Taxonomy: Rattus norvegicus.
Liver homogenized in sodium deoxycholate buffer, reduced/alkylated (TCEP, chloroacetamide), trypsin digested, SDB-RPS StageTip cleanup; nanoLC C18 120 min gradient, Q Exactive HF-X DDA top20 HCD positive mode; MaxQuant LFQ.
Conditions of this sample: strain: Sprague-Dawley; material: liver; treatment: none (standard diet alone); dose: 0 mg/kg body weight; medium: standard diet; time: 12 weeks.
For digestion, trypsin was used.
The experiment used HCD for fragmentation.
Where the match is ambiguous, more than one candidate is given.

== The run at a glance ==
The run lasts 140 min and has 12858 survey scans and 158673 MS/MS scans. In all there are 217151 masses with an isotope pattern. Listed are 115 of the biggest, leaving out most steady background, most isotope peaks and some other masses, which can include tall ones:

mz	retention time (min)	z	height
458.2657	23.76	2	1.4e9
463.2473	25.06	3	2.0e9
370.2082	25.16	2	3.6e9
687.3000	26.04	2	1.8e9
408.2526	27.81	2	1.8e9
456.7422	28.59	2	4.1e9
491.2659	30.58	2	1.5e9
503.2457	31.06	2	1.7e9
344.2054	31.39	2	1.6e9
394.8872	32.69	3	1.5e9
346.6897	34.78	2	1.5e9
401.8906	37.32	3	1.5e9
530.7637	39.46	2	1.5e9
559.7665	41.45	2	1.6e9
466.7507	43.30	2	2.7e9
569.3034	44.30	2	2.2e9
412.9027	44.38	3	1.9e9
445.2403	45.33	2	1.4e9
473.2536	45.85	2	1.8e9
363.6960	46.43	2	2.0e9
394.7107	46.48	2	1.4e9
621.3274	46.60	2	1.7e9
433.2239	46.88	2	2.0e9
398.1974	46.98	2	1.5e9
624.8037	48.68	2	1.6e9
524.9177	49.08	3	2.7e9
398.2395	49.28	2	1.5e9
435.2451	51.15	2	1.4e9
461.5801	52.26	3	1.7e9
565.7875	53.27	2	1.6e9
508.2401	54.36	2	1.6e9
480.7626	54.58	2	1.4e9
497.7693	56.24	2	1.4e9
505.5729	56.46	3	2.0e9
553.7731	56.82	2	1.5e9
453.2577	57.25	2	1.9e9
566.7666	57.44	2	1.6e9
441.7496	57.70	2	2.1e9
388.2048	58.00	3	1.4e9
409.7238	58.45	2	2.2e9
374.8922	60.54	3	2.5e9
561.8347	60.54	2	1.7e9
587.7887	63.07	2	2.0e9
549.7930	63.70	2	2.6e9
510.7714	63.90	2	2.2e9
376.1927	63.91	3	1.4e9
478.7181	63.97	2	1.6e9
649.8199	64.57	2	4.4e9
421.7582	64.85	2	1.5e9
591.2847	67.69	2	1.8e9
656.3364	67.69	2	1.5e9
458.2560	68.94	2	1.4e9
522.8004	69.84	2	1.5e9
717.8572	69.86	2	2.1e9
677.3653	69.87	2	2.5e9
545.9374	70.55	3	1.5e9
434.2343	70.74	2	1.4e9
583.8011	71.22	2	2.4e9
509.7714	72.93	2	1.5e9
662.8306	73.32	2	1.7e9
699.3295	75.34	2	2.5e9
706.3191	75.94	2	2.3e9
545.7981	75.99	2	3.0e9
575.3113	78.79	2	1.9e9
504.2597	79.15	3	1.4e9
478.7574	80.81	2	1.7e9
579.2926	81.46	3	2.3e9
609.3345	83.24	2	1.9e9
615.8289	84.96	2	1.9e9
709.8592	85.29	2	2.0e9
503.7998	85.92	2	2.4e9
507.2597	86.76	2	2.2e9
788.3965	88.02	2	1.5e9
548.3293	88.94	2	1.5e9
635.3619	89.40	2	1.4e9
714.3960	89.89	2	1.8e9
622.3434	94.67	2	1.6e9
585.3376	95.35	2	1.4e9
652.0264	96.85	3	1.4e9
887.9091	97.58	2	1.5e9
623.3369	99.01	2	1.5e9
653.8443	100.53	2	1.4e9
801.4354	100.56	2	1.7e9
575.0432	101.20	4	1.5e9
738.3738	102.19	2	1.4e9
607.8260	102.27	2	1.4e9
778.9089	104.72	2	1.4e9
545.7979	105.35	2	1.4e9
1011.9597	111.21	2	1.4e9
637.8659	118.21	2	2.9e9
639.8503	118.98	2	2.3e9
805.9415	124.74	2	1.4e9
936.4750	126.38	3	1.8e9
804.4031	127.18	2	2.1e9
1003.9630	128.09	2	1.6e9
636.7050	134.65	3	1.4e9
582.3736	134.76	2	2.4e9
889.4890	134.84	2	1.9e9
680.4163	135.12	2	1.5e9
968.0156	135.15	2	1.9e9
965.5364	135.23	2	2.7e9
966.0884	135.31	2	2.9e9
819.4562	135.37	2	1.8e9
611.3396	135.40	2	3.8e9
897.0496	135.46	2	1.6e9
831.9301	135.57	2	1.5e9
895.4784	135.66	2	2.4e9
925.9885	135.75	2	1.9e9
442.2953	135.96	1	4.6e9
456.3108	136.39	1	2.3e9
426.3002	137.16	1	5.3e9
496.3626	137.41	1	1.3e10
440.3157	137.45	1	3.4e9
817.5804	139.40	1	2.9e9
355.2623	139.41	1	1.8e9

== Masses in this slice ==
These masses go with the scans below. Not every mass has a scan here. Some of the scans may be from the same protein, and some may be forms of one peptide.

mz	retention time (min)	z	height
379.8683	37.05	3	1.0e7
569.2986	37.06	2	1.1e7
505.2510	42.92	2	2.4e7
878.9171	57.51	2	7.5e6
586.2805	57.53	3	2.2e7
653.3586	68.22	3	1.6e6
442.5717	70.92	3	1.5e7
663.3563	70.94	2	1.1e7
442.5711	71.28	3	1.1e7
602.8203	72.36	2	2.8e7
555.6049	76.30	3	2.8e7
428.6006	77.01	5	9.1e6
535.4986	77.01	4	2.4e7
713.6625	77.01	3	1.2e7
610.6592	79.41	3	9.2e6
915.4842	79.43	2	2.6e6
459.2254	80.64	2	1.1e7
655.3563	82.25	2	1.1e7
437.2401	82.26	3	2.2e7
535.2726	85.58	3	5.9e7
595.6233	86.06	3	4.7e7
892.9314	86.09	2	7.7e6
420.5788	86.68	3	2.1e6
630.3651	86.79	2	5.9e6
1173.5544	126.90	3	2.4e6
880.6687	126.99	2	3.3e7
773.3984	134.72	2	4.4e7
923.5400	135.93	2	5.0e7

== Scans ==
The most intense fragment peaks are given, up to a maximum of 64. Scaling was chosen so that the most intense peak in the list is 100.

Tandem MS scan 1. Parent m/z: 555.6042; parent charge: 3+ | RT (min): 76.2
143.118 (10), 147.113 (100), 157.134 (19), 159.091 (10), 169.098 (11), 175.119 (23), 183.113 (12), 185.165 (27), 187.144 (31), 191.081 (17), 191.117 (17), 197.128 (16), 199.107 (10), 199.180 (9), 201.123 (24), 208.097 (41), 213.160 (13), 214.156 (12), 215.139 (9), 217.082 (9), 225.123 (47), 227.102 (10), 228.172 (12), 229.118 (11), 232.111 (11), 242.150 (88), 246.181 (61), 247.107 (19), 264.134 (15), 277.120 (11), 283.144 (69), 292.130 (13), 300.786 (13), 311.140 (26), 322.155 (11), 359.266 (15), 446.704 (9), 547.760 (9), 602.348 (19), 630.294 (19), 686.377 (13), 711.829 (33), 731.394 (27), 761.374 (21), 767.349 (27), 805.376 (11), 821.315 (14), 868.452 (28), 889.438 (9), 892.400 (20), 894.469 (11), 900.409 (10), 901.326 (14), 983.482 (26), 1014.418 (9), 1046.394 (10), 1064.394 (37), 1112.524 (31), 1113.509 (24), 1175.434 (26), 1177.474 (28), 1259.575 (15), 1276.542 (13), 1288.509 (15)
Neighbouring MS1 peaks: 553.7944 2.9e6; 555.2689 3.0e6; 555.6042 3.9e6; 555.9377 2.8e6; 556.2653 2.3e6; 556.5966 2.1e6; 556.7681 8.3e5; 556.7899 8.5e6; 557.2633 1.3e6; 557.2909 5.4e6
Explained peaks:
y1 +K 147.113
y2 +V 246.181
y3 +I 359.266
y5 +NE 602.348
y6 +E 731.394
y7 +H 868.452
y8 +D 983.482
y9 +E 1112.524
y10 +F 1259.575
y10^2 630.294
y11^2 +Y 711.829
b2 +LQ 242.150
y2-H2O 228.172
y9-H2O^2 547.760
y12-NH3^2 767.349
b2-NH3 225.123
b10-NH3 1288.509
a2 214.156
internal-IV-CO 185.165
internal-IV 213.160
internal-QY-CO 264.134
internal-FE 277.120
internal-YF-CO 283.144
internal-QY 292.130
internal-YF 311.140
Interpretation: LQYFEDHENEIVK as its M+1 isotope 99%
Protein: IQ motif containing GTPase activating protein 2 (Iqgap2, A0A8I6AM38)

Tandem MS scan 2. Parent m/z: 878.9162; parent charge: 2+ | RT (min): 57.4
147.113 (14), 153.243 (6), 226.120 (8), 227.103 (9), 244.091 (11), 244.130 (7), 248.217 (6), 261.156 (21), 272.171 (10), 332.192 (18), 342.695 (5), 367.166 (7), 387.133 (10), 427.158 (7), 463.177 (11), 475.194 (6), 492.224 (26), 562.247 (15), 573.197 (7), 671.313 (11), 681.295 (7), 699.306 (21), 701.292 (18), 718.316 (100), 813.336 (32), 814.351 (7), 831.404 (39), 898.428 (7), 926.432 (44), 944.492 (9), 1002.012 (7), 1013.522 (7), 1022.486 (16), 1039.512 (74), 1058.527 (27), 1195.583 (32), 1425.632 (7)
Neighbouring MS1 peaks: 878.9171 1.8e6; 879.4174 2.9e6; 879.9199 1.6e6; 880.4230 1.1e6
Explained peaks:
y1 +K 147.113
y2 +N 261.156
y3 +A 332.192
y4 +C[+57.0215] 492.224
y6 +PE 718.316
y7 +L 831.404
y8 +I 944.492
y9 +N 1058.527
y10 +H 1195.583
b5 463.177
b6 +V 562.247
b7 +H 699.306
b8 +N 813.336
b9 +I 926.432
b10 +L 1039.512
b13 +PEC[+57.0215] 1425.632
y2-NH3 244.130
y4-NH3 475.194
y6-NH3 701.292
b3-H2O 244.091
b7-H2O 681.295
b10-NH3 1022.486
a7 671.313
internal-PE 227.103
internal-PEC[+57.0215] 387.133
Interpretation: SSSSNVHNILPEC[+57.0215]ANK 99%
Protein: IQ motif containing GTPase activating protein 2 (Iqgap2, A0A8I6AM38)

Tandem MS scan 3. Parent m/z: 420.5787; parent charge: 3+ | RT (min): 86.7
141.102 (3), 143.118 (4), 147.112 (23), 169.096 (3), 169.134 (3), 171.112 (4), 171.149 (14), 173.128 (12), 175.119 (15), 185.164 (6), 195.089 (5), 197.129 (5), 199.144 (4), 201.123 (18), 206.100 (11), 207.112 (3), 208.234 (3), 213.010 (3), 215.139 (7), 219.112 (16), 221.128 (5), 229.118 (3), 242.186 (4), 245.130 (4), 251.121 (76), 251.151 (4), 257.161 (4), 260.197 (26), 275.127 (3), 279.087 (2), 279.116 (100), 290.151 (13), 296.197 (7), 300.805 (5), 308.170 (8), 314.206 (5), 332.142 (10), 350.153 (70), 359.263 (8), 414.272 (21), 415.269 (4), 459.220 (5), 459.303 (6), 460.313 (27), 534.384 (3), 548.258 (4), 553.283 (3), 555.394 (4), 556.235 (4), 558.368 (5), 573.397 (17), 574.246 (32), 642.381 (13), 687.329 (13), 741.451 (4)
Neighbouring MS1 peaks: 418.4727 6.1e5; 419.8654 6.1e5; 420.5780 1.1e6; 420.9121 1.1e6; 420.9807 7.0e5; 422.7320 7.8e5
Explained peaks:
y1 +K 147.112
y2 +L 260.197
y3 +V 359.263
y4 +T 460.313
y5 +L 573.397
b2 +KQ 257.161
b4 +SD 459.220
b5 +D 574.246
b6 +I 687.329
y2-H2O 242.186
b5-H2O 556.235
b5-NH3^2 279.116
internal-LTV-H2O 296.197
internal-LTV 314.206
Interpretation: KQSDDILTVLK 99%
Protein: IQ motif containing GTPase activating protein 2 (Iqgap2, A0A8I6AM38)

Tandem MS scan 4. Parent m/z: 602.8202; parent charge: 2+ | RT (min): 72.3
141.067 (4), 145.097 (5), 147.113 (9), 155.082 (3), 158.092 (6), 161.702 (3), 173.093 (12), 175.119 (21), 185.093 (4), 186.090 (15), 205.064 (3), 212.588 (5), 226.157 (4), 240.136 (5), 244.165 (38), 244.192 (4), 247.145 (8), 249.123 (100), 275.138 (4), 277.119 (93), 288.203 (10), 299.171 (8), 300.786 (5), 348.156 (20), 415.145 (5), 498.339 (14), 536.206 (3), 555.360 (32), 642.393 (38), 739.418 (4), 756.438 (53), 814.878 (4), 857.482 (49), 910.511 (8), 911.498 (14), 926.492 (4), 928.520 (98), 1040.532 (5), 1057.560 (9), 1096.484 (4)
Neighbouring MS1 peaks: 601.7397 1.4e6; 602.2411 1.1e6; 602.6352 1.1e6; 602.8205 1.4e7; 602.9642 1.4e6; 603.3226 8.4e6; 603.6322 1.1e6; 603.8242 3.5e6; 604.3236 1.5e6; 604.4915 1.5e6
Explained peaks:
y1 +R 175.119
y2 +L 288.203
y4 +PI 498.339
y5 +G 555.360
y6 +S 642.393
y7 +N 756.438
y8 +T 857.482
y9 +A 928.520
y10 +E 1057.560
b2 +FE 277.119
b3 +A 348.156
y1-NH3 158.092
y7-NH3 739.418
y9-H2O 910.511
y9-NH3 911.498
y10-NH3 1040.532
a2 249.123
internal-AT-CO 145.097
internal-GP 155.082
internal-AT 173.093
Interpretation: FEATNSGPILR 99%
Protein: IQ motif containing GTPase activating protein 2 (Iqgap2, A0A8I6AM38)

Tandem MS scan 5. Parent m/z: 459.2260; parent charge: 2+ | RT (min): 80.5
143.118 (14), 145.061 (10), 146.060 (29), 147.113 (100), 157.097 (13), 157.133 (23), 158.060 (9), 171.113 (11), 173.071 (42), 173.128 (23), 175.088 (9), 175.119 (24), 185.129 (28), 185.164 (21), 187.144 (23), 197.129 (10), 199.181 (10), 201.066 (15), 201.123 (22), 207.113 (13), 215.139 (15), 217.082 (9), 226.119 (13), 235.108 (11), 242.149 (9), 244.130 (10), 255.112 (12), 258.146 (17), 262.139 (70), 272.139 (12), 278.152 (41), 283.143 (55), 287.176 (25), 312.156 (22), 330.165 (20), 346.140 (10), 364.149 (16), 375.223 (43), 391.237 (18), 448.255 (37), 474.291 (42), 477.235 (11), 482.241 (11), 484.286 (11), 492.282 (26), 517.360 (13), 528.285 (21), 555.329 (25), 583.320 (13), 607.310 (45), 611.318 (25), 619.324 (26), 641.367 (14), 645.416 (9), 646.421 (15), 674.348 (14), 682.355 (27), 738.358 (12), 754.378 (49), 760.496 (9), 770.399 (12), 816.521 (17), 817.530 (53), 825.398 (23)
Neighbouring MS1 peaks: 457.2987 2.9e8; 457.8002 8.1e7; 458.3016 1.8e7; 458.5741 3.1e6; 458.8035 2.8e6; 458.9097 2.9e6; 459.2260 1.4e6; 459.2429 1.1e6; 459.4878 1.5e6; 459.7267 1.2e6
Explained peaks:
y1 +K 147.113
y2 +M 278.152
y3 +L 391.237
y4 +T 492.282
y5 +D 607.310
y6 +F 754.378
a2 283.143
internal-DTL-H2O 312.156
internal-DTL 330.165
internal-FDT-H2O 346.140
internal-FDT 364.149
internal-FDTL 477.235
Interpretation: YFDTLMK 99%
Protein: IQ motif containing GTPase activating protein 2 (Iqgap2, A0A8I6AM38)

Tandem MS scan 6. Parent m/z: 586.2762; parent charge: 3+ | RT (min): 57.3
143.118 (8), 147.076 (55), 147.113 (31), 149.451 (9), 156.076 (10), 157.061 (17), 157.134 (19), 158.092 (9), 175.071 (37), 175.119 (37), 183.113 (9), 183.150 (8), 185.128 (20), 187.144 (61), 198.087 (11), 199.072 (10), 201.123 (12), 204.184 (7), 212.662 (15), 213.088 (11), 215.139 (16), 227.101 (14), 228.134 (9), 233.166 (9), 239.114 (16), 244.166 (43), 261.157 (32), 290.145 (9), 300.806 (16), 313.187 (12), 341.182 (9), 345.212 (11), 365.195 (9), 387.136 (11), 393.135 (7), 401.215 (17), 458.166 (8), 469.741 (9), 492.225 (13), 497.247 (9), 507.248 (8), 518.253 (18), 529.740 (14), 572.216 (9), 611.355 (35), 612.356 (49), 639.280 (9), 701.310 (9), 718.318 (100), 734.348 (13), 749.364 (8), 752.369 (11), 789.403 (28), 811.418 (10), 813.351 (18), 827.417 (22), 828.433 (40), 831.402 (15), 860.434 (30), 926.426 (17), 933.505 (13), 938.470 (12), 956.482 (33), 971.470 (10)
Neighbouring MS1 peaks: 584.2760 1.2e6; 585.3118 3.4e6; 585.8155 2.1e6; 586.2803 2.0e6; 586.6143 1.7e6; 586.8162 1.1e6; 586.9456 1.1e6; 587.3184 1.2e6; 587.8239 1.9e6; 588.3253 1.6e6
Same neutral mass as scan 2, at another charge and at about the same time. The peaks in common include that scan's b8, b9, y1, y2, y4, y6 and y7.
Explained peaks:
y1 +K 147.113
y2 +N 261.157
y4 +C[+57.0215]A 492.225
y6 +PE 718.318
y7 +L 831.402
b2 +SS 175.071
b8 813.351
b9 +I 926.426
b2-H2O 157.061
a2 147.076
internal-HNI 365.195
internal-PEC[+57.0215]A 458.166
internal-PEC[+57.0215]AN 572.216
Interpretation: SSSSNVHNILPEC[+57.0215]ANK 90%
Protein: IQ motif containing GTPase activating protein 2 (Iqgap2, A0A8I6AM38)

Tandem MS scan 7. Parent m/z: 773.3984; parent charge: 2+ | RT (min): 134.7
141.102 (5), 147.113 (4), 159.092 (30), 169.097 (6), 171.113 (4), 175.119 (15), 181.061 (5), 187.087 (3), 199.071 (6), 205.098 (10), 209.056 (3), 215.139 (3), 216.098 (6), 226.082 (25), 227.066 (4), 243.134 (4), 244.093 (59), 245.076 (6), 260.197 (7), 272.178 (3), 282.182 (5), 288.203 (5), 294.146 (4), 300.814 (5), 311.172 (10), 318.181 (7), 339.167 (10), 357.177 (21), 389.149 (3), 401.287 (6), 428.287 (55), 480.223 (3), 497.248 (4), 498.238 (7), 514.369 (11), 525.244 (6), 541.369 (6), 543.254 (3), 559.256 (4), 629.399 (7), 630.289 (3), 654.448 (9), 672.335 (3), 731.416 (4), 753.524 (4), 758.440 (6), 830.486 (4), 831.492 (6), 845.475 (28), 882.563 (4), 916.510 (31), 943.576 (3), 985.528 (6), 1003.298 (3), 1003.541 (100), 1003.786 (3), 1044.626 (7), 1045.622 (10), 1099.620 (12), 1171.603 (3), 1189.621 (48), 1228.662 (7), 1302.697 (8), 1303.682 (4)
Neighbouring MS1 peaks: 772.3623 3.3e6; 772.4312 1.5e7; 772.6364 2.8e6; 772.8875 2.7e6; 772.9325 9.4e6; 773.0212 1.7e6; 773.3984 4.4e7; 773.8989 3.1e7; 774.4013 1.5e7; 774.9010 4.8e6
Explained peaks:
y1 +R 175.119
y2 +L 288.203
y3 +L 401.287
y4 +L 514.369
y5 +D 629.399
y6 +E 758.440
y7 +S 845.475
y8 +A 916.510
y9 +S 1003.541
y10 +W 1189.621
y11 +L 1302.697
b2 +EN 244.093
b3 +L 357.177
b4 +W 543.254
b5 +S 630.289
y9-H2O 985.528
y10-H2O 1171.603
b2-H2O 226.082
b2-NH3 227.066
b3-H2O 339.167
b4-H2O 525.244
a2 216.098
internal-ED 245.076
immonium W 159.092
Interpretation: ENLWSASEDLLLR 99%
Protein: IQ motif containing GTPase activating protein 2 (Iqgap2, A0A8I6AM38)
Looks chimeric with: FGLEGC[+57.0215]EVLIPALK, 2+, precursor 773.42. Ions: y1 147.113, b2 205.098, y2 260.197, b3 318.181, y4 428.287, y5 541.369, y7 753.524, y8 882.563, y10 1099.620, y11 1228.662

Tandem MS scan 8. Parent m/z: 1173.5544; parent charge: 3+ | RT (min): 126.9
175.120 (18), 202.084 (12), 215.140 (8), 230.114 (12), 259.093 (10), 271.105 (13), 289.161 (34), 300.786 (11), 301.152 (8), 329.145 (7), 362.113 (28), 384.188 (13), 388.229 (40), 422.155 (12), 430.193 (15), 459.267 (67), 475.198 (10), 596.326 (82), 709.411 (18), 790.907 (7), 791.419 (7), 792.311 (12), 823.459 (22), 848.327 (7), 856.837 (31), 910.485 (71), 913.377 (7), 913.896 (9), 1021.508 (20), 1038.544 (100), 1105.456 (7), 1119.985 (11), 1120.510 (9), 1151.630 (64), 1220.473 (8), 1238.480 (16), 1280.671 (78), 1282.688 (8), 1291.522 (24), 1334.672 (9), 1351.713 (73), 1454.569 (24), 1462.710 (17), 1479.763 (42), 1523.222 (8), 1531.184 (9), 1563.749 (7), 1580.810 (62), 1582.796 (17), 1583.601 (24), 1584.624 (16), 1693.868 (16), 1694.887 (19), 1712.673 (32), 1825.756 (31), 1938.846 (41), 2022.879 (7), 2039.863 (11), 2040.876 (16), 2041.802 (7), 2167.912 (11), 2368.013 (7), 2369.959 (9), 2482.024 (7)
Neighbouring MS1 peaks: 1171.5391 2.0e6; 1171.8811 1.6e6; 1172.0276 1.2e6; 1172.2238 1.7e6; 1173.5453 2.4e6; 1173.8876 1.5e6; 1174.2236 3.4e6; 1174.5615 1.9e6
Explained peaks:
y1 +R 175.120
y2 +N 289.161
y3 +V 388.229
y4 +A 459.267
y5 +H 596.326
y6 +I 709.411
y7 +N 823.459
y8 +S 910.485
y9 +Q 1038.544
y10 +I 1151.630
y11 +E 1280.671
y12 +A 1351.713
y13 +Q 1479.763
y14 +T 1580.810
y14^2 790.907
y15 +L 1693.868
b2 +NS 202.084
b3 +C[+57.0215] 362.113
b4 +I 475.198
b9 1105.456
b10 +D 1220.473
b11 +A 1291.522
b12 +Y 1454.569
b13 +E 1583.601
b13^2 792.311
b14 +E 1712.673
b14^2 856.837
b15 +L 1825.756
b15^2 913.377
b16 +L 1938.846
b17 +T 2039.863
b18 +Q 2167.912
b19^2 +A 1119.985
b20 +E 2368.013
y9-NH3 1021.508
y12-NH3 1334.672
b14-NH3^2 848.327
b17-NH3 2022.879
internal-LT 215.140
internal-TQ 230.114
internal-EE 259.093
internal-TQA 301.152
internal-QAE 329.145
internal-YEE 422.155
internal-TQAE 430.193
b17+i 2040.876
Interpretation: NSC[+57.0215]ISEEERDAYEELLTQAEIQSNIHAVNR 99%
Protein: IQ motif containing GTPase activating protein 2 (Iqgap2, A0A8I6AM38)

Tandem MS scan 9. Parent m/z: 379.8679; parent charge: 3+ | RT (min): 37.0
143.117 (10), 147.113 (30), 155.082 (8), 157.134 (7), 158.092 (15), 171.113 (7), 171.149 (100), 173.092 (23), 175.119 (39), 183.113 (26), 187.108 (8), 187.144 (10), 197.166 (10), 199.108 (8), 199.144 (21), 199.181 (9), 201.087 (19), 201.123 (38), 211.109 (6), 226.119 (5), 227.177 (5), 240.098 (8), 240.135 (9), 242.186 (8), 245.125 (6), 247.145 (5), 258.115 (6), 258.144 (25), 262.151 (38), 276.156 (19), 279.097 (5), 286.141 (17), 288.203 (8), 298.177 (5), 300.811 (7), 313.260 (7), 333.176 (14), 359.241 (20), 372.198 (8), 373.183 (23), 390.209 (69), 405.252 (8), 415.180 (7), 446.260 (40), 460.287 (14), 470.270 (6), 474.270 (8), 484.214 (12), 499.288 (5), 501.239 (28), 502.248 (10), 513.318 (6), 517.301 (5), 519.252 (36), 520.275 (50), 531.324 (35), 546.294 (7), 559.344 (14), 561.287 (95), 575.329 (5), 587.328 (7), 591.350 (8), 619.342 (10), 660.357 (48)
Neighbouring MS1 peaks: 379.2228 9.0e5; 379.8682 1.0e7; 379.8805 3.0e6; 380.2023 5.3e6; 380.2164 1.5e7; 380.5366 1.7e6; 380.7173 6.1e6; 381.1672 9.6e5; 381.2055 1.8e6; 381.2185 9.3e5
Explained peaks:
y1 +R 175.119
y2 +S 262.151
y3 +Q 390.209
y4 +E 519.252
b2 +KI 242.186
b3 +Y 405.252
b4 +D 520.275
b5 +V 619.342
y1-NH3 158.092
y2-NH3 245.125
y3-H2O 372.198
y3-NH3 373.183
y4-H2O 501.239
a5 591.350
Interpretation: KIYDVEQSR 99%
Protein: IQ motif containing GTPase activating protein 2 (Iqgap2, A0A8I6AM38)

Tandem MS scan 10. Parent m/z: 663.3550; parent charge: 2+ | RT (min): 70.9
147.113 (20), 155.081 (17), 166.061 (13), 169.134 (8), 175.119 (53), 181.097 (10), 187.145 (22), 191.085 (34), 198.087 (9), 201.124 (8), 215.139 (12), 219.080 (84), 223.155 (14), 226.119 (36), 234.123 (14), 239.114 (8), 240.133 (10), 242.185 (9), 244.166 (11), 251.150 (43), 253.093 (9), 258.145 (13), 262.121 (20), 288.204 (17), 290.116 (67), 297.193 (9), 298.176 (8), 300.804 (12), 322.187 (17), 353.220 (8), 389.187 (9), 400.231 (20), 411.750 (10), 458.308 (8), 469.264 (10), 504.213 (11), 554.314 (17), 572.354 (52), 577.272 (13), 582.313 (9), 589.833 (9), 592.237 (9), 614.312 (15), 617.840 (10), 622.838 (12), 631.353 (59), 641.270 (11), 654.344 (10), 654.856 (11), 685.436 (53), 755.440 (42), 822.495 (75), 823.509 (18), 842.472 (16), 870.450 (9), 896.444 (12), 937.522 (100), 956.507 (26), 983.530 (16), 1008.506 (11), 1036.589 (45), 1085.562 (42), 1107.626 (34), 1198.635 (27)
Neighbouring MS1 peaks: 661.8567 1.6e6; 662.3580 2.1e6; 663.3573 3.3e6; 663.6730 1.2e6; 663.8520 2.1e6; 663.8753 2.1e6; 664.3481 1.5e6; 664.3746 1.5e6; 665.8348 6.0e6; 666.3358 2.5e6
Explained peaks:
y1 +R 175.119
y2 +L 288.204
y4 +AV 458.308
y5 +N 572.354
y6 +I 685.436
y7 +H 822.495
y7^2 411.750
y8 +D 937.522
y8^2 469.264
y9 +V 1036.589
y10 +A 1107.626
y10^2 554.314
y11^2 +A 589.833
b2 +M[+15.9949]A 219.080
b3 +A 290.116
b4 +V 389.187
b5 +D 504.213
b6 +H 641.270
b2-CH4SO 155.081
b3-CH4SO 226.119
b6-CH4SO 577.272
a2 191.085
a3 262.121
prec-CH4SO^2 631.353
prec-H2O^2 654.344
internal-HI-CO 223.155
internal-HI 251.150
internal-DH 253.093
Interpretation: M[+15.9949]AAVDHINAVLR 99%
Protein: IQ motif containing GTPase activating protein 2 (Iqgap2, A0A8I6AM38)

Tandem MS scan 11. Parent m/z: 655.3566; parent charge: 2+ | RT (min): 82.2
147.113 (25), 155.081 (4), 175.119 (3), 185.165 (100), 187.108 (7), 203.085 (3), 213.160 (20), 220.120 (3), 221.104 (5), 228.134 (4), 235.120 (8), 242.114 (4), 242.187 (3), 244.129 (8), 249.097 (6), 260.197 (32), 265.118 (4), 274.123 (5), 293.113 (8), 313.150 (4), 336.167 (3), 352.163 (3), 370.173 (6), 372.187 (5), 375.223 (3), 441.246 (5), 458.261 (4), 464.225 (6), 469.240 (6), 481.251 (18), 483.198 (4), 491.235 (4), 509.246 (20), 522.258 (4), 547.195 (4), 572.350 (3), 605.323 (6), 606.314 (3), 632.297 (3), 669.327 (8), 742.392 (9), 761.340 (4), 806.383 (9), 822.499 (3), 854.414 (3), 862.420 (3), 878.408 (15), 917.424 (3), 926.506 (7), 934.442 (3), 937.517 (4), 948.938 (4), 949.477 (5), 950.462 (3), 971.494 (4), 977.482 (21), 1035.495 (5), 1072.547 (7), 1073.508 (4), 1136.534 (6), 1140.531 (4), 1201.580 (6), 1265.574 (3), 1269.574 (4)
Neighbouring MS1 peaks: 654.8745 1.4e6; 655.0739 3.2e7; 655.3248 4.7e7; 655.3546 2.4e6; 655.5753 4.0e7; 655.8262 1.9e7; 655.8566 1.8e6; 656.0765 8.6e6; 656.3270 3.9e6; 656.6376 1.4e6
Relative to scan 10, this peptide measures about 16.00 Da lighter. Recurring here: scan 10's y1, y5, y7 and y8. Moved by the same mass: that scan's b2 to 203.085, b3 to 274.123.
Explained peaks:
y1 +R 175.119
y5 572.350
y7 +HI 822.499
y8 +D 937.517
b2 +MA 203.085
b3 +A 274.123
Interpretation: MAAVDHINAVLR 90%
Protein: IQ motif containing GTPase activating protein 2 (Iqgap2, A0A8I6AM38)

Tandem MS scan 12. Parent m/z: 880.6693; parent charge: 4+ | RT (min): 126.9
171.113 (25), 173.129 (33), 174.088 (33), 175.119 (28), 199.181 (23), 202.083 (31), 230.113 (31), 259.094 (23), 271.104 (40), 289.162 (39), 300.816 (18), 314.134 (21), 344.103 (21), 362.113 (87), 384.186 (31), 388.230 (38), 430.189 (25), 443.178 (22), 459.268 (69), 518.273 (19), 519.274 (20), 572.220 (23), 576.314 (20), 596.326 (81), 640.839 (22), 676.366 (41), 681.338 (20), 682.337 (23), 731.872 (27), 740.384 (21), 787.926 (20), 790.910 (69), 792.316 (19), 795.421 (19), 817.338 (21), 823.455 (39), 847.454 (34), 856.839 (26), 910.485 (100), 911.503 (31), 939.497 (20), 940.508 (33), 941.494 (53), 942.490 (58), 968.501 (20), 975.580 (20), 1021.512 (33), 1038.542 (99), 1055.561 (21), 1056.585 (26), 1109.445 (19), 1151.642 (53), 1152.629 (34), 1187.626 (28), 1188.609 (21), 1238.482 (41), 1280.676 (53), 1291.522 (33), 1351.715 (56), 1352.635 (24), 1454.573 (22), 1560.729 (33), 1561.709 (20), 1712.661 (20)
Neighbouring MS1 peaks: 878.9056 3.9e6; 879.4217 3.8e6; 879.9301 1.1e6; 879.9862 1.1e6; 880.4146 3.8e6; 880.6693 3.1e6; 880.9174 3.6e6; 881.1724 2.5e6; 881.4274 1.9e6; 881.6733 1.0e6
Explained peaks:
y1 +R 175.119
y2 +N 289.162
y3 +V 388.230
y4 +A 459.268
y5 +H 596.326
y7 +NI 823.455
y8 +S 910.485
y9 +Q 1038.542
y10 +I 1151.642
y10^2 576.314
y11 +E 1280.676
y11^2 640.839
y12 +A 1351.715
y12^2 676.366
y13^2 +Q 740.384
y14^2 +T 790.910
y15^2 +L 847.454
b2 +NS 202.083
b3 +C[+57.0215] 362.113
b11 1291.522
b12 +Y 1454.573
b13^2 +E 792.316
b14 +E 1712.661
b14^2 856.839
y9-NH3 1021.512
y13-NH3^2 731.872
b3-H2O 344.103
a2 174.088
internal-AV 171.113
internal-TQ 230.113
internal-EE 259.094
Interpretation: NSC[+57.0215]ISEEERDAYEELLTQAEIQSNIHAVNR as its M+1 isotope 99%
Protein: IQ motif containing GTPase activating protein 2 (Iqgap2, A0A8I6AM38)

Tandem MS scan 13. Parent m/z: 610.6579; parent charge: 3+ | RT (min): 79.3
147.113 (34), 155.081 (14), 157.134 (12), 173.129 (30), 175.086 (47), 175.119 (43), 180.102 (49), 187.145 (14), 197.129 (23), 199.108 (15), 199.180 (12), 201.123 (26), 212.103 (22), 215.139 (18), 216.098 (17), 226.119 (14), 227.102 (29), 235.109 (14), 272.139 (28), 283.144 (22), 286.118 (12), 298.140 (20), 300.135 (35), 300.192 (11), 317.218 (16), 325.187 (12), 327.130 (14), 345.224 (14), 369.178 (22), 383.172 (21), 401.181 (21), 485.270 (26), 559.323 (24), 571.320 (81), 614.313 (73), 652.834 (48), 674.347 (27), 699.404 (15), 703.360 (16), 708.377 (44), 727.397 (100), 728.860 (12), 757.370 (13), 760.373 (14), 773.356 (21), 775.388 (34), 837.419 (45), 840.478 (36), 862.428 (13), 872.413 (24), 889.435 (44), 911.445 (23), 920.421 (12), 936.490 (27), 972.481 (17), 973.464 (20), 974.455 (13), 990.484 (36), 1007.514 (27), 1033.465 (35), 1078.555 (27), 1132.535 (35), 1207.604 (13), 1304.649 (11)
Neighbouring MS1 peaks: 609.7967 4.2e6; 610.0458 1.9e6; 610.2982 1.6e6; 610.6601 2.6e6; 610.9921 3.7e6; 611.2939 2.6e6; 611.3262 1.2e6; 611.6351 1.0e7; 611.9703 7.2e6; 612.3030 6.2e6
Explained peaks:
y1 +K 147.113
y3 +GI 317.218
y5 +NQ 559.323
y6 +D 674.347
y7 +T 775.388
y8 +N 889.435
y9 +T 990.484
b5 485.270
b6 +E 614.313
b7 +I 727.397
b8 +L 840.478
b14^2 757.370
y3-NH3 300.192
y8-NH3 872.413
y9-H2O 972.481
y9-NH3 973.464
b3-NH3 226.119
a7 699.404
Interpretation: KGGEIEILTNTDNQGIK 99%
Protein: IQ motif containing GTPase activating protein 2 (Iqgap2, A0A8I6AM38)
Looks chimeric with: IM[+15.9949]DPNIVGSEHYDVAR, 3+, precursor 611.29. Ions: y1 175.119, y3 345.224, y6 760.373, y9 1033.465, y10 1132.535

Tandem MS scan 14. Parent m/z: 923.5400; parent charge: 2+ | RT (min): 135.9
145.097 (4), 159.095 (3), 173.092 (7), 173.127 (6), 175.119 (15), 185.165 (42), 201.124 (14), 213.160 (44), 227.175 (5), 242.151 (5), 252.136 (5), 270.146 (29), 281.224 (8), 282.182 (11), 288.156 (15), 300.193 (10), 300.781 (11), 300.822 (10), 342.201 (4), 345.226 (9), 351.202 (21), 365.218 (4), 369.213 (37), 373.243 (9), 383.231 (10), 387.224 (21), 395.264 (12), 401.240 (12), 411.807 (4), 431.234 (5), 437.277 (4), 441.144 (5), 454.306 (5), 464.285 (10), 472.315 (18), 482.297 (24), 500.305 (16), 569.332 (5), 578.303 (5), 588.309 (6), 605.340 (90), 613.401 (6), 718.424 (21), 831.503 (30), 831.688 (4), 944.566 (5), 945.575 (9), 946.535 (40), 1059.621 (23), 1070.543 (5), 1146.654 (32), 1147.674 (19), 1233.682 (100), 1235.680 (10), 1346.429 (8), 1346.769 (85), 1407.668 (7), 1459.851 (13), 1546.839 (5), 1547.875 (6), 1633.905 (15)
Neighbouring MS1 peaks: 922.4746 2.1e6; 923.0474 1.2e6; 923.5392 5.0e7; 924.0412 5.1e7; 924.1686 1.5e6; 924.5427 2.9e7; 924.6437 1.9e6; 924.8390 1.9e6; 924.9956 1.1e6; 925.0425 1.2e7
Explained peaks:
y1 +R 175.119
y3 +GL 345.226
y5 +PY 605.340
y6 +L 718.424
y7 +L 831.503
y8 +D 946.535
y9 +L 1059.621
y10 +S 1146.654
y11 +S 1233.682
y12 +I 1346.769
y13 +I 1459.851
y15 +SS 1633.905
b2 +VL 213.160
b3 +S 300.193
b4 +S 387.224
b5 +I 500.305
y5-NH3 588.309
b3-H2O 282.182
b4-H2O 369.213
b5-H2O 482.297
a2 185.165
a5 472.315
internal-LS-CO 173.127
internal-LS 201.124
internal-II 227.175
internal-LSS-H2O 270.146
internal-LSS 288.156
internal-LDL 342.201
internal-LSSI 401.240
Interpretation: VLSSIISSLDLLPYGLR 99%
Protein: IQ motif containing GTPase activating protein 2 (Iqgap2, A0A8I6AM38)

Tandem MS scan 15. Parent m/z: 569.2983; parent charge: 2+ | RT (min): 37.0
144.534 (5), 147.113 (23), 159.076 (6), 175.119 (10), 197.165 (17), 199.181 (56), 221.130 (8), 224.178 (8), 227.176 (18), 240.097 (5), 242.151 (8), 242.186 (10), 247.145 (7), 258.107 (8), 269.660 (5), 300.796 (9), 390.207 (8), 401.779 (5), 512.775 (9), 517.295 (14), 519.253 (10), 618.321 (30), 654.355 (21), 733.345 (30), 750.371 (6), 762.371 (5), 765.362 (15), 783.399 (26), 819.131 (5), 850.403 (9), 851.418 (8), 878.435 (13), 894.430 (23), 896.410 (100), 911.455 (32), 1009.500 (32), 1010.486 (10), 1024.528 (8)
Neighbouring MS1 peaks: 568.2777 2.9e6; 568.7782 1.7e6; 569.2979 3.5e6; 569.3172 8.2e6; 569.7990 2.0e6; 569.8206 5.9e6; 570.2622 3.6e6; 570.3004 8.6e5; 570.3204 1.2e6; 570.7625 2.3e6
The same neutral mass as scan 9, at another charge and at about the same time. The peaks in common include scan 9's b2, y1, y3 and y4.
Explained peaks:
y1 +R 175.119
y3 +QS 390.207
y4 +E 519.253
y5 +V 618.321
y6 +D 733.345
y7 +Y 896.410
y8 +I 1009.500
b2 +KI 242.186
b2-H2O 224.178
Interpretation: KIYDVEQSR 99%
Protein: IQ motif containing GTPase activating protein 2 (Iqgap2, A0A8I6AM38)

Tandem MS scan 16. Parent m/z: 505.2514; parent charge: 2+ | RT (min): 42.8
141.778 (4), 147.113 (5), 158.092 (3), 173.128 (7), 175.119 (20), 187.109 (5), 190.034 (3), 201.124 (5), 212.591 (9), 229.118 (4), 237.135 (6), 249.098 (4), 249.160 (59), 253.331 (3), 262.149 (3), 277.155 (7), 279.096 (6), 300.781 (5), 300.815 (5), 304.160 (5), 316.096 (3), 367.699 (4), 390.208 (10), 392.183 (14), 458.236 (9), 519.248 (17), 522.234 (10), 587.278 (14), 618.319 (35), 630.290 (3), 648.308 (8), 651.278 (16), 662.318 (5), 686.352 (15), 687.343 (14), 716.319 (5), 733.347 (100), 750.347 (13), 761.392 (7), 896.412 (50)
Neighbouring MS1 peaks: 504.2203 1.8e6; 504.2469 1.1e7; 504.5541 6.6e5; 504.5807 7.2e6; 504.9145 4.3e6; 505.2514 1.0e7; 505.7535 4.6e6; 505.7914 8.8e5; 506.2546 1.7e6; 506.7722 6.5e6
Relative to scan 9, the neutral mass is about 128.09 Da lighter. Recurring here: scan 9's y1, y2, y3 and y4. Moved by the same mass: scan 9's b3 to 277.155 (b2 here), b4 to 392.183 (b3 here).
Explained peaks:
y1 +R 175.119
y2 +S 262.149
y3 +Q 390.208
y4 +E 519.248
y5 +V 618.319
y6 +D 733.347
y7 +Y 896.412
b2 +IY 277.155
b3 +D 392.183
y1-NH3 158.092
y6-NH3 716.319
a2 249.160
internal-VE-CO 201.124
internal-VE 229.118
internal-YD 279.096
Interpretation: IYDVEQSR 99%
Protein: IQ motif containing GTPase activating protein 2 (Iqgap2, A0A8I6AM38)

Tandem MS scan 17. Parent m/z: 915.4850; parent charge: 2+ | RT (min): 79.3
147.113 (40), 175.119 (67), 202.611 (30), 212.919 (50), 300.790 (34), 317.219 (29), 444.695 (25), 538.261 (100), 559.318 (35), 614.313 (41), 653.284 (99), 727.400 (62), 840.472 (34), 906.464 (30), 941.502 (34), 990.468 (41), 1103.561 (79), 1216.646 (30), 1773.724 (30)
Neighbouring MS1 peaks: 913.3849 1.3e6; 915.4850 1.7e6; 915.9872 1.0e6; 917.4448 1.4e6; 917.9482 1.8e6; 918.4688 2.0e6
The same neutral mass as scan 13, at another charge and at about the same time. Shared peaks include that scan's b6, b7, b8, y1, y3, y5 and y9.
Explained peaks:
y1 +K 147.113
y3 +GI 317.219
y5 +NQ 559.318
y9 990.468
y10 +L 1103.561
y11 +I 1216.646
b6 614.313
b7 +I 727.400
b8 +L 840.472
prec-H2O^2 906.464
Interpretation: KGGEIEILTNTDNQGIK 90%
Protein: IQ motif containing GTPase activating protein 2 (Iqgap2, A0A8I6AM38)

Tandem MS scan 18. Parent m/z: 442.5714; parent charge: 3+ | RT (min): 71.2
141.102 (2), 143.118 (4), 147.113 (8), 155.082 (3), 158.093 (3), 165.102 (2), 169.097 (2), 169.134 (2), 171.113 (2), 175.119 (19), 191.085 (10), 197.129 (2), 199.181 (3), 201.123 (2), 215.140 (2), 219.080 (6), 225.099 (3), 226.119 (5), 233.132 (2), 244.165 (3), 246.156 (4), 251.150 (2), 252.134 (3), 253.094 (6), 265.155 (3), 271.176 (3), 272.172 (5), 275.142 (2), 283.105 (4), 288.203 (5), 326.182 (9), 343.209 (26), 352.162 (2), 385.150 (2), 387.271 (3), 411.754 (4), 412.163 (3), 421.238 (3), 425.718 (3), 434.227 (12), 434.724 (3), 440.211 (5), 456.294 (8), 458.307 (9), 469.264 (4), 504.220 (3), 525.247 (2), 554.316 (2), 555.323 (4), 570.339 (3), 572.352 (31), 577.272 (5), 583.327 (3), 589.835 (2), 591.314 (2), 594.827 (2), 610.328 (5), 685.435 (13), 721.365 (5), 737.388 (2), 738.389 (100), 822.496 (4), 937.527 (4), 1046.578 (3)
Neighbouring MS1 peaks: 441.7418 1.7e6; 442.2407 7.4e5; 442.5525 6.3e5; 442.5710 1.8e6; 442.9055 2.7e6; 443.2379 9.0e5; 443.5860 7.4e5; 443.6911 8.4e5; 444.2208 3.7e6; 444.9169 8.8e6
The same neutral mass as scan 10, at another charge and at about the same time. The peaks in common include that scan's y5, y6, y7, y7^2, y8, y8^2, y10^2 and y11^2.
Explained peaks:
y1 +R 175.119
y2 +L 288.203
y3 +V 387.271
y4 +A 458.307
y5 +N 572.352
y6 +I 685.435
y7 +H 822.496
y7^2 411.754
y8 +D 937.527
y8^2 469.264
y10^2 +AV 554.316
y11^2 +A 589.835
b2 +M[+15.9949]A 219.080
y1-NH3 158.093
y2-NH3 271.176
y5-NH3 555.323
b2-CH4SO 155.082
b3-CH4SO 226.119
b5-CH4SO 440.211
b6-CH4SO 577.272
a2 191.085
prec-CH4SO^3 421.238
internal-VDH 352.162
Interpretation: M[+15.9949]AAVDHINAVLR 99%
Protein: IQ motif containing GTPase activating protein 2 (Iqgap2, A0A8I6AM38)

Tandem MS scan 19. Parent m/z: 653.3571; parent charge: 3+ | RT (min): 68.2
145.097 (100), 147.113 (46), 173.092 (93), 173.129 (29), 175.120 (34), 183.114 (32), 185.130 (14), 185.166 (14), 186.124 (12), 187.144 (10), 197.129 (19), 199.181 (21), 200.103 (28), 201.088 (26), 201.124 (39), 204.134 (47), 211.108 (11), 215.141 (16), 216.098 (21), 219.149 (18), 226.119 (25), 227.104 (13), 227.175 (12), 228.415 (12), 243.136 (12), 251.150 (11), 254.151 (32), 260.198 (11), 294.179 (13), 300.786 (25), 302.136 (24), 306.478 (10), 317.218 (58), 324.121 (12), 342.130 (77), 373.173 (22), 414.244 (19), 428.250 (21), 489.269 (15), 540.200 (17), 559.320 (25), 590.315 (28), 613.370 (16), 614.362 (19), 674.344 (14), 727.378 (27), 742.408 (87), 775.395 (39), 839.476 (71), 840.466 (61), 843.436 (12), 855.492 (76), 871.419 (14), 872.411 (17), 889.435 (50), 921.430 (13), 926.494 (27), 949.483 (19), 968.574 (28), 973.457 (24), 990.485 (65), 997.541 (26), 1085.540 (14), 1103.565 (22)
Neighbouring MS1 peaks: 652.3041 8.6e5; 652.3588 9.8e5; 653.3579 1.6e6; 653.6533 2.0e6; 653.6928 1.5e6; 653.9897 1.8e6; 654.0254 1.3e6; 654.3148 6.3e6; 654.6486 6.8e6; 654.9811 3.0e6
Against scan 17, the neutral mass is about 128.09 Da heavier. The peaks in common include that scan's y1, y3, y5, y9 and y10. Moved by the same mass: that scan's b6 to 742.408 (b7 here), b7 to 855.492 (b8 here), b8 to 968.574 (b9 here).
Explained peaks:
y1 +K 147.113
y2 +I 260.198
y3 +G 317.218
y5 +NQ 559.320
y6 +D 674.344
y7 +T 775.395
y8 +N 889.435
y9 +T 990.485
y10 +L 1103.565
b4^2 186.124
b6 +EI 613.370
b7 +E 742.408
b8 +I 855.492
b8^2 428.250
b9 +L 968.574
y8-H2O 871.419
y8-NH3 872.411
y9-NH3 973.457
Interpretation: KKGGEIEILTNTDNQGIK 99%
Protein: IQ motif containing GTPase activating protein 2 (Iqgap2, A0A8I6AM38)

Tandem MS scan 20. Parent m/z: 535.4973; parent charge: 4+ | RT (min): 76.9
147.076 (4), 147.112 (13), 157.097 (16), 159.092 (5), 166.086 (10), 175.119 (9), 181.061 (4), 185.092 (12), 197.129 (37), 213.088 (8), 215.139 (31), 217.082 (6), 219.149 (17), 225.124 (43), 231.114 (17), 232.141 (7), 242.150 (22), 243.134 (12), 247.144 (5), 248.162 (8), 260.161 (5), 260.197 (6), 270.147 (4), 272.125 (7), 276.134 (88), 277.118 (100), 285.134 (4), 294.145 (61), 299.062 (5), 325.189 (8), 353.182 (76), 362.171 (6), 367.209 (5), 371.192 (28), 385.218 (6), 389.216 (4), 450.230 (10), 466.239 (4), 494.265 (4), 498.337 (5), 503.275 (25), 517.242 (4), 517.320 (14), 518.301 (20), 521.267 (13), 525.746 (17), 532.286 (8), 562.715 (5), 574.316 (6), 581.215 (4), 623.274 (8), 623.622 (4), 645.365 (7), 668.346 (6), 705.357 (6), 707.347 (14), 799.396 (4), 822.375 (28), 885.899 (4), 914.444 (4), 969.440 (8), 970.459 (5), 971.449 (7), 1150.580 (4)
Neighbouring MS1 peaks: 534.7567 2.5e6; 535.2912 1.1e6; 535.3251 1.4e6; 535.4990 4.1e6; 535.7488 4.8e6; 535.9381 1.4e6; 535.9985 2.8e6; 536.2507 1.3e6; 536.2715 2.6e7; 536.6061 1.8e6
Explained peaks:
y1 +K 147.112
y2 +T 248.162
y3 +H 385.218
y4 +F 532.286
y5 +L 645.365
y8^2 +QDV 494.265
y9 +Y 1150.580
y14^2 885.899
b2 +GV 157.097
b3 +D 272.125
y3-H2O 367.209
Interpretation: GVDPDC[+57.0215]AHHYQDVLFHTK 90%
Protein: IQ motif containing GTPase activating protein 2 (Iqgap2, A0A8I6AM38)
Looks chimeric with: VFDWASTSR, 2+, precursor 534.76. Ions: y1 175.119, b2 247.144, b3 362.171, y4 450.230, y5 521.267, y6 707.347, y7 822.375, y8 969.440

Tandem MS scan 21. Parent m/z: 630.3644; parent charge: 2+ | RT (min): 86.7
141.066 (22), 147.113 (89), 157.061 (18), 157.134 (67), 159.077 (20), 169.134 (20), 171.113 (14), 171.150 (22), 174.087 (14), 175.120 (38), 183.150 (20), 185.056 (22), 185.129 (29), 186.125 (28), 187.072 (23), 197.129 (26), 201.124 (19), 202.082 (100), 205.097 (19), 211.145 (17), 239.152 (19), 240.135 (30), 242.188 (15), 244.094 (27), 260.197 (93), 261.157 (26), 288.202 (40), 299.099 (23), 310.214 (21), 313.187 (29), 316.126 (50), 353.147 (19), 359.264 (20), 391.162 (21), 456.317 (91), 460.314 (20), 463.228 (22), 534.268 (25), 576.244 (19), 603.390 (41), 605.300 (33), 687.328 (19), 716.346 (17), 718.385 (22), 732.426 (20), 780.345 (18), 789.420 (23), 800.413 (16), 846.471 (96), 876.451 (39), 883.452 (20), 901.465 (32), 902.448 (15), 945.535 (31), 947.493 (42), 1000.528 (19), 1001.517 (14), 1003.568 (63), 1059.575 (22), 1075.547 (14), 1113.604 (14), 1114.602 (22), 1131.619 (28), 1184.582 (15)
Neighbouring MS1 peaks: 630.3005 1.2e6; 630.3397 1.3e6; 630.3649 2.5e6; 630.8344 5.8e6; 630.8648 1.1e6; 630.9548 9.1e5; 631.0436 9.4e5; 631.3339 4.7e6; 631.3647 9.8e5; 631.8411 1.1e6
The same neutral mass as scan 3, at another charge and at about the same time. Recurring here: scan 3's b6, y1, y2, y3 and y4.
Explained peaks:
y1 +K 147.113
y2 +L 260.197
y3 +V 359.264
y4 +T 460.314
y9 1003.568
y10 +Q 1131.619
b6 687.328
b7 +L 800.413
b8 +T 901.465
b9 +V 1000.528
b10 +L 1113.604
y2-H2O 242.188
y10-NH3 1114.602
b2-H2O 239.152
b2-NH3 240.135
b8-H2O 883.452
Interpretation: KQSDDILTVLK 99%
Protein: IQ motif containing GTPase activating protein 2 (Iqgap2, A0A8I6AM38)
Looks chimeric with: SNNVNEFPVLK, 2+, precursor 630.83. Ions: b2 202.082, b3 316.126, y4 456.317, y6 732.426, y7 846.471, y8 945.535, y9 1059.575

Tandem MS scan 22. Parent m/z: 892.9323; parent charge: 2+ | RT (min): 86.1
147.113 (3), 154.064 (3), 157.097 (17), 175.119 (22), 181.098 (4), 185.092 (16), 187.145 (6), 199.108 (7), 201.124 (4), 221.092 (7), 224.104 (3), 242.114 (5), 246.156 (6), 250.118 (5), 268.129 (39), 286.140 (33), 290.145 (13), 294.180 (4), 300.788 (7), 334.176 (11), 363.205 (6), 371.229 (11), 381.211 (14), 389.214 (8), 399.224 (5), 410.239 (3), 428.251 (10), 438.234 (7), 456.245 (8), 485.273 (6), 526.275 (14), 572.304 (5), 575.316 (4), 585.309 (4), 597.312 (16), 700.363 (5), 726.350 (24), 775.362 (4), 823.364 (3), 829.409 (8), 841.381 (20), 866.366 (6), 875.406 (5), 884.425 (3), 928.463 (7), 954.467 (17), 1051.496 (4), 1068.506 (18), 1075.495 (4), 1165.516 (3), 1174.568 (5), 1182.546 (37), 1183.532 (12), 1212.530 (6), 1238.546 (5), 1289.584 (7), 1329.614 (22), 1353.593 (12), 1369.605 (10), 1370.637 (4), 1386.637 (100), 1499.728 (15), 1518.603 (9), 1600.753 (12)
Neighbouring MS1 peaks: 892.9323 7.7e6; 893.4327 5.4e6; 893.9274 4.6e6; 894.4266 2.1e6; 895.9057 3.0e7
Explained peaks:
y1 +R 175.119
y2 +D 290.145
y3 +V 389.214
y4 +H 526.275
y5 +A 597.312
y6 +E 726.350
y7 +D 841.381
y8 +L 954.467
y9 +N 1068.506
y10 +N 1182.546
y11 +F 1329.614
y12 +G 1386.637
y13 +I 1499.728
y14 +T 1600.753
b2 +SP 185.092
b3 +T 286.140
b4 +I 399.224
b5 +G 456.245
y7-H2O 823.364
y10-NH3 1165.516
y12-NH3 1369.605
b3-H2O 268.129
b4-H2O 381.211
b5-H2O 438.234
b6-H2O 585.309
a2 157.097
a4 371.229
a5 428.251
prec-NH3^2 884.425
internal-PT-H2O 181.098
internal-PT 199.108
Interpretation: SPTIGFNNLDEAHVDR 99%
Protein: IQ motif containing GTPase activating protein 2 (Iqgap2, A0A8I6AM38)

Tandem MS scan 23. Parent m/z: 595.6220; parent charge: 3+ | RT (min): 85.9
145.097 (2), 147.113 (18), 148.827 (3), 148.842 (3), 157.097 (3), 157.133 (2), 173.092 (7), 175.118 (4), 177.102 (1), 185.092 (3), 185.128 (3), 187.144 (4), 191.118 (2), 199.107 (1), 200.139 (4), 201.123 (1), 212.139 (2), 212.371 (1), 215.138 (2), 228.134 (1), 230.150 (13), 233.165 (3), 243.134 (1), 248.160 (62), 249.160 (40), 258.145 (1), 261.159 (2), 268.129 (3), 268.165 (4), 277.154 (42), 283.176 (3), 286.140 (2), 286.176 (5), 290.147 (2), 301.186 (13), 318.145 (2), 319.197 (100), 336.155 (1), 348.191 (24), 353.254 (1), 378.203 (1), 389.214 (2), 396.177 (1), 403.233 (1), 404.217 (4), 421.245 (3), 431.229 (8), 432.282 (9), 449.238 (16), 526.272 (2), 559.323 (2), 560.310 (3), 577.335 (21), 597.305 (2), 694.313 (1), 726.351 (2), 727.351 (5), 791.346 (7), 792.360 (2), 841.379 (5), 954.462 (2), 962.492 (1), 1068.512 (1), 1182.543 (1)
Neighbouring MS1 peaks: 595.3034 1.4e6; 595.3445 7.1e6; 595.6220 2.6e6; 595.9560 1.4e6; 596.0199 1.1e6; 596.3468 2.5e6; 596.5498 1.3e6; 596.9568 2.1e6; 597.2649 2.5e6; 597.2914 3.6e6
Same neutral mass as scan 22, in a different charge state and at about the same time. Shared peaks include that scan's y3, y4, y5, y6, y7, y8, y9 and y10.
Explained peaks:
y1 +R 175.118
y2 +D 290.147
y3 +V 389.214
y4 +H 526.272
y5 +A 597.305
y6 +E 726.351
y7 +D 841.379
y8 +L 954.462
y9 +N 1068.512
y10 +N 1182.543
b2 +SP 185.092
b3 +T 286.140
b3-H2O 268.129
a2 157.097
a3 258.145
Interpretation: SPTIGFNNLDEAHVDR 90%
Protein: IQ motif containing GTPase activating protein 2 (Iqgap2, A0A8I6AM38)

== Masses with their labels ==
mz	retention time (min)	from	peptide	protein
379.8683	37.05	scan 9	KIYDVEQSR	Iqgap2
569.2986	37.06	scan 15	KIYDVEQSR	Iqgap2
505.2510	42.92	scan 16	IYDVEQSR	Iqgap2
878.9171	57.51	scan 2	SSSSNVHNILPEC[+57.0215]ANK	Iqgap2
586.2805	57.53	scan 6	SSSSNVHNILPEC[+57.0215]ANK	Iqgap2
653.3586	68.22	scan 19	KKGGEIEILTNTDNQGIK	Iqgap2
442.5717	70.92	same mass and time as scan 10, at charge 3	M[+15.9949]AAVDHINAVLR	Iqgap2
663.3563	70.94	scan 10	M[+15.9949]AAVDHINAVLR	Iqgap2
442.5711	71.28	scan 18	M[+15.9949]AAVDHINAVLR	Iqgap2
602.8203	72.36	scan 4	FEATNSGPILR	Iqgap2
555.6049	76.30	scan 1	LQYFEDHENEIVK as its M+1 isotope	Iqgap2
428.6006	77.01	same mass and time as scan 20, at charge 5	GVDPDC[+57.0215]AHHYQDVLFHTK	Iqgap2
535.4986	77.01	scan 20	GVDPDC[+57.0215]AHHYQDVLFHTK	Iqgap2
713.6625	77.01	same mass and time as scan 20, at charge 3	GVDPDC[+57.0215]AHHYQDVLFHTK	Iqgap2
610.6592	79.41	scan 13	KGGEIEILTNTDNQGIK	Iqgap2
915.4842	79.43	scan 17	KGGEIEILTNTDNQGIK	Iqgap2
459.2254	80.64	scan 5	YFDTLMK	Iqgap2
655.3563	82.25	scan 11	MAAVDHINAVLR	Iqgap2
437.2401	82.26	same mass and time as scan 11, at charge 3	MAAVDHINAVLR	Iqgap2
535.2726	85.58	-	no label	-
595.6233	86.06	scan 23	SPTIGFNNLDEAHVDR	Iqgap2
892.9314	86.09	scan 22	SPTIGFNNLDEAHVDR	Iqgap2
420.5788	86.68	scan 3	KQSDDILTVLK	Iqgap2
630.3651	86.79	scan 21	KQSDDILTVLK	Iqgap2
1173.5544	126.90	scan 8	NSC[+57.0215]ISEEERDAYEELLTQAEIQSNIHAVNR	Iqgap2
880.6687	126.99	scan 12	NSC[+57.0215]ISEEERDAYEELLTQAEIQSNIHAVNR as its M+1 isotope	Iqgap2
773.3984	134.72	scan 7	ENLWSASEDLLLR	Iqgap2
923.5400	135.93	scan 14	VLSSIISSLDLLPYGLR	Iqgap2

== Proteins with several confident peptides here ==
- Scans 1, 2, 3, 4, 5, 6, 7, 8, 9, 10, 11, 12, 13, 14, 15, 16, 17, 18, 19, 20, 21, 22 and 23: 15 peptides of IQ motif containing GTPase activating protein 2 (Iqgap2, A0A8I6AM38). These scans cover residues 91-99, 274-315, 396-411, 485-502, 552-585, 654-677, 744-756, 855-872 and 1058-1074 of its 1575 residues.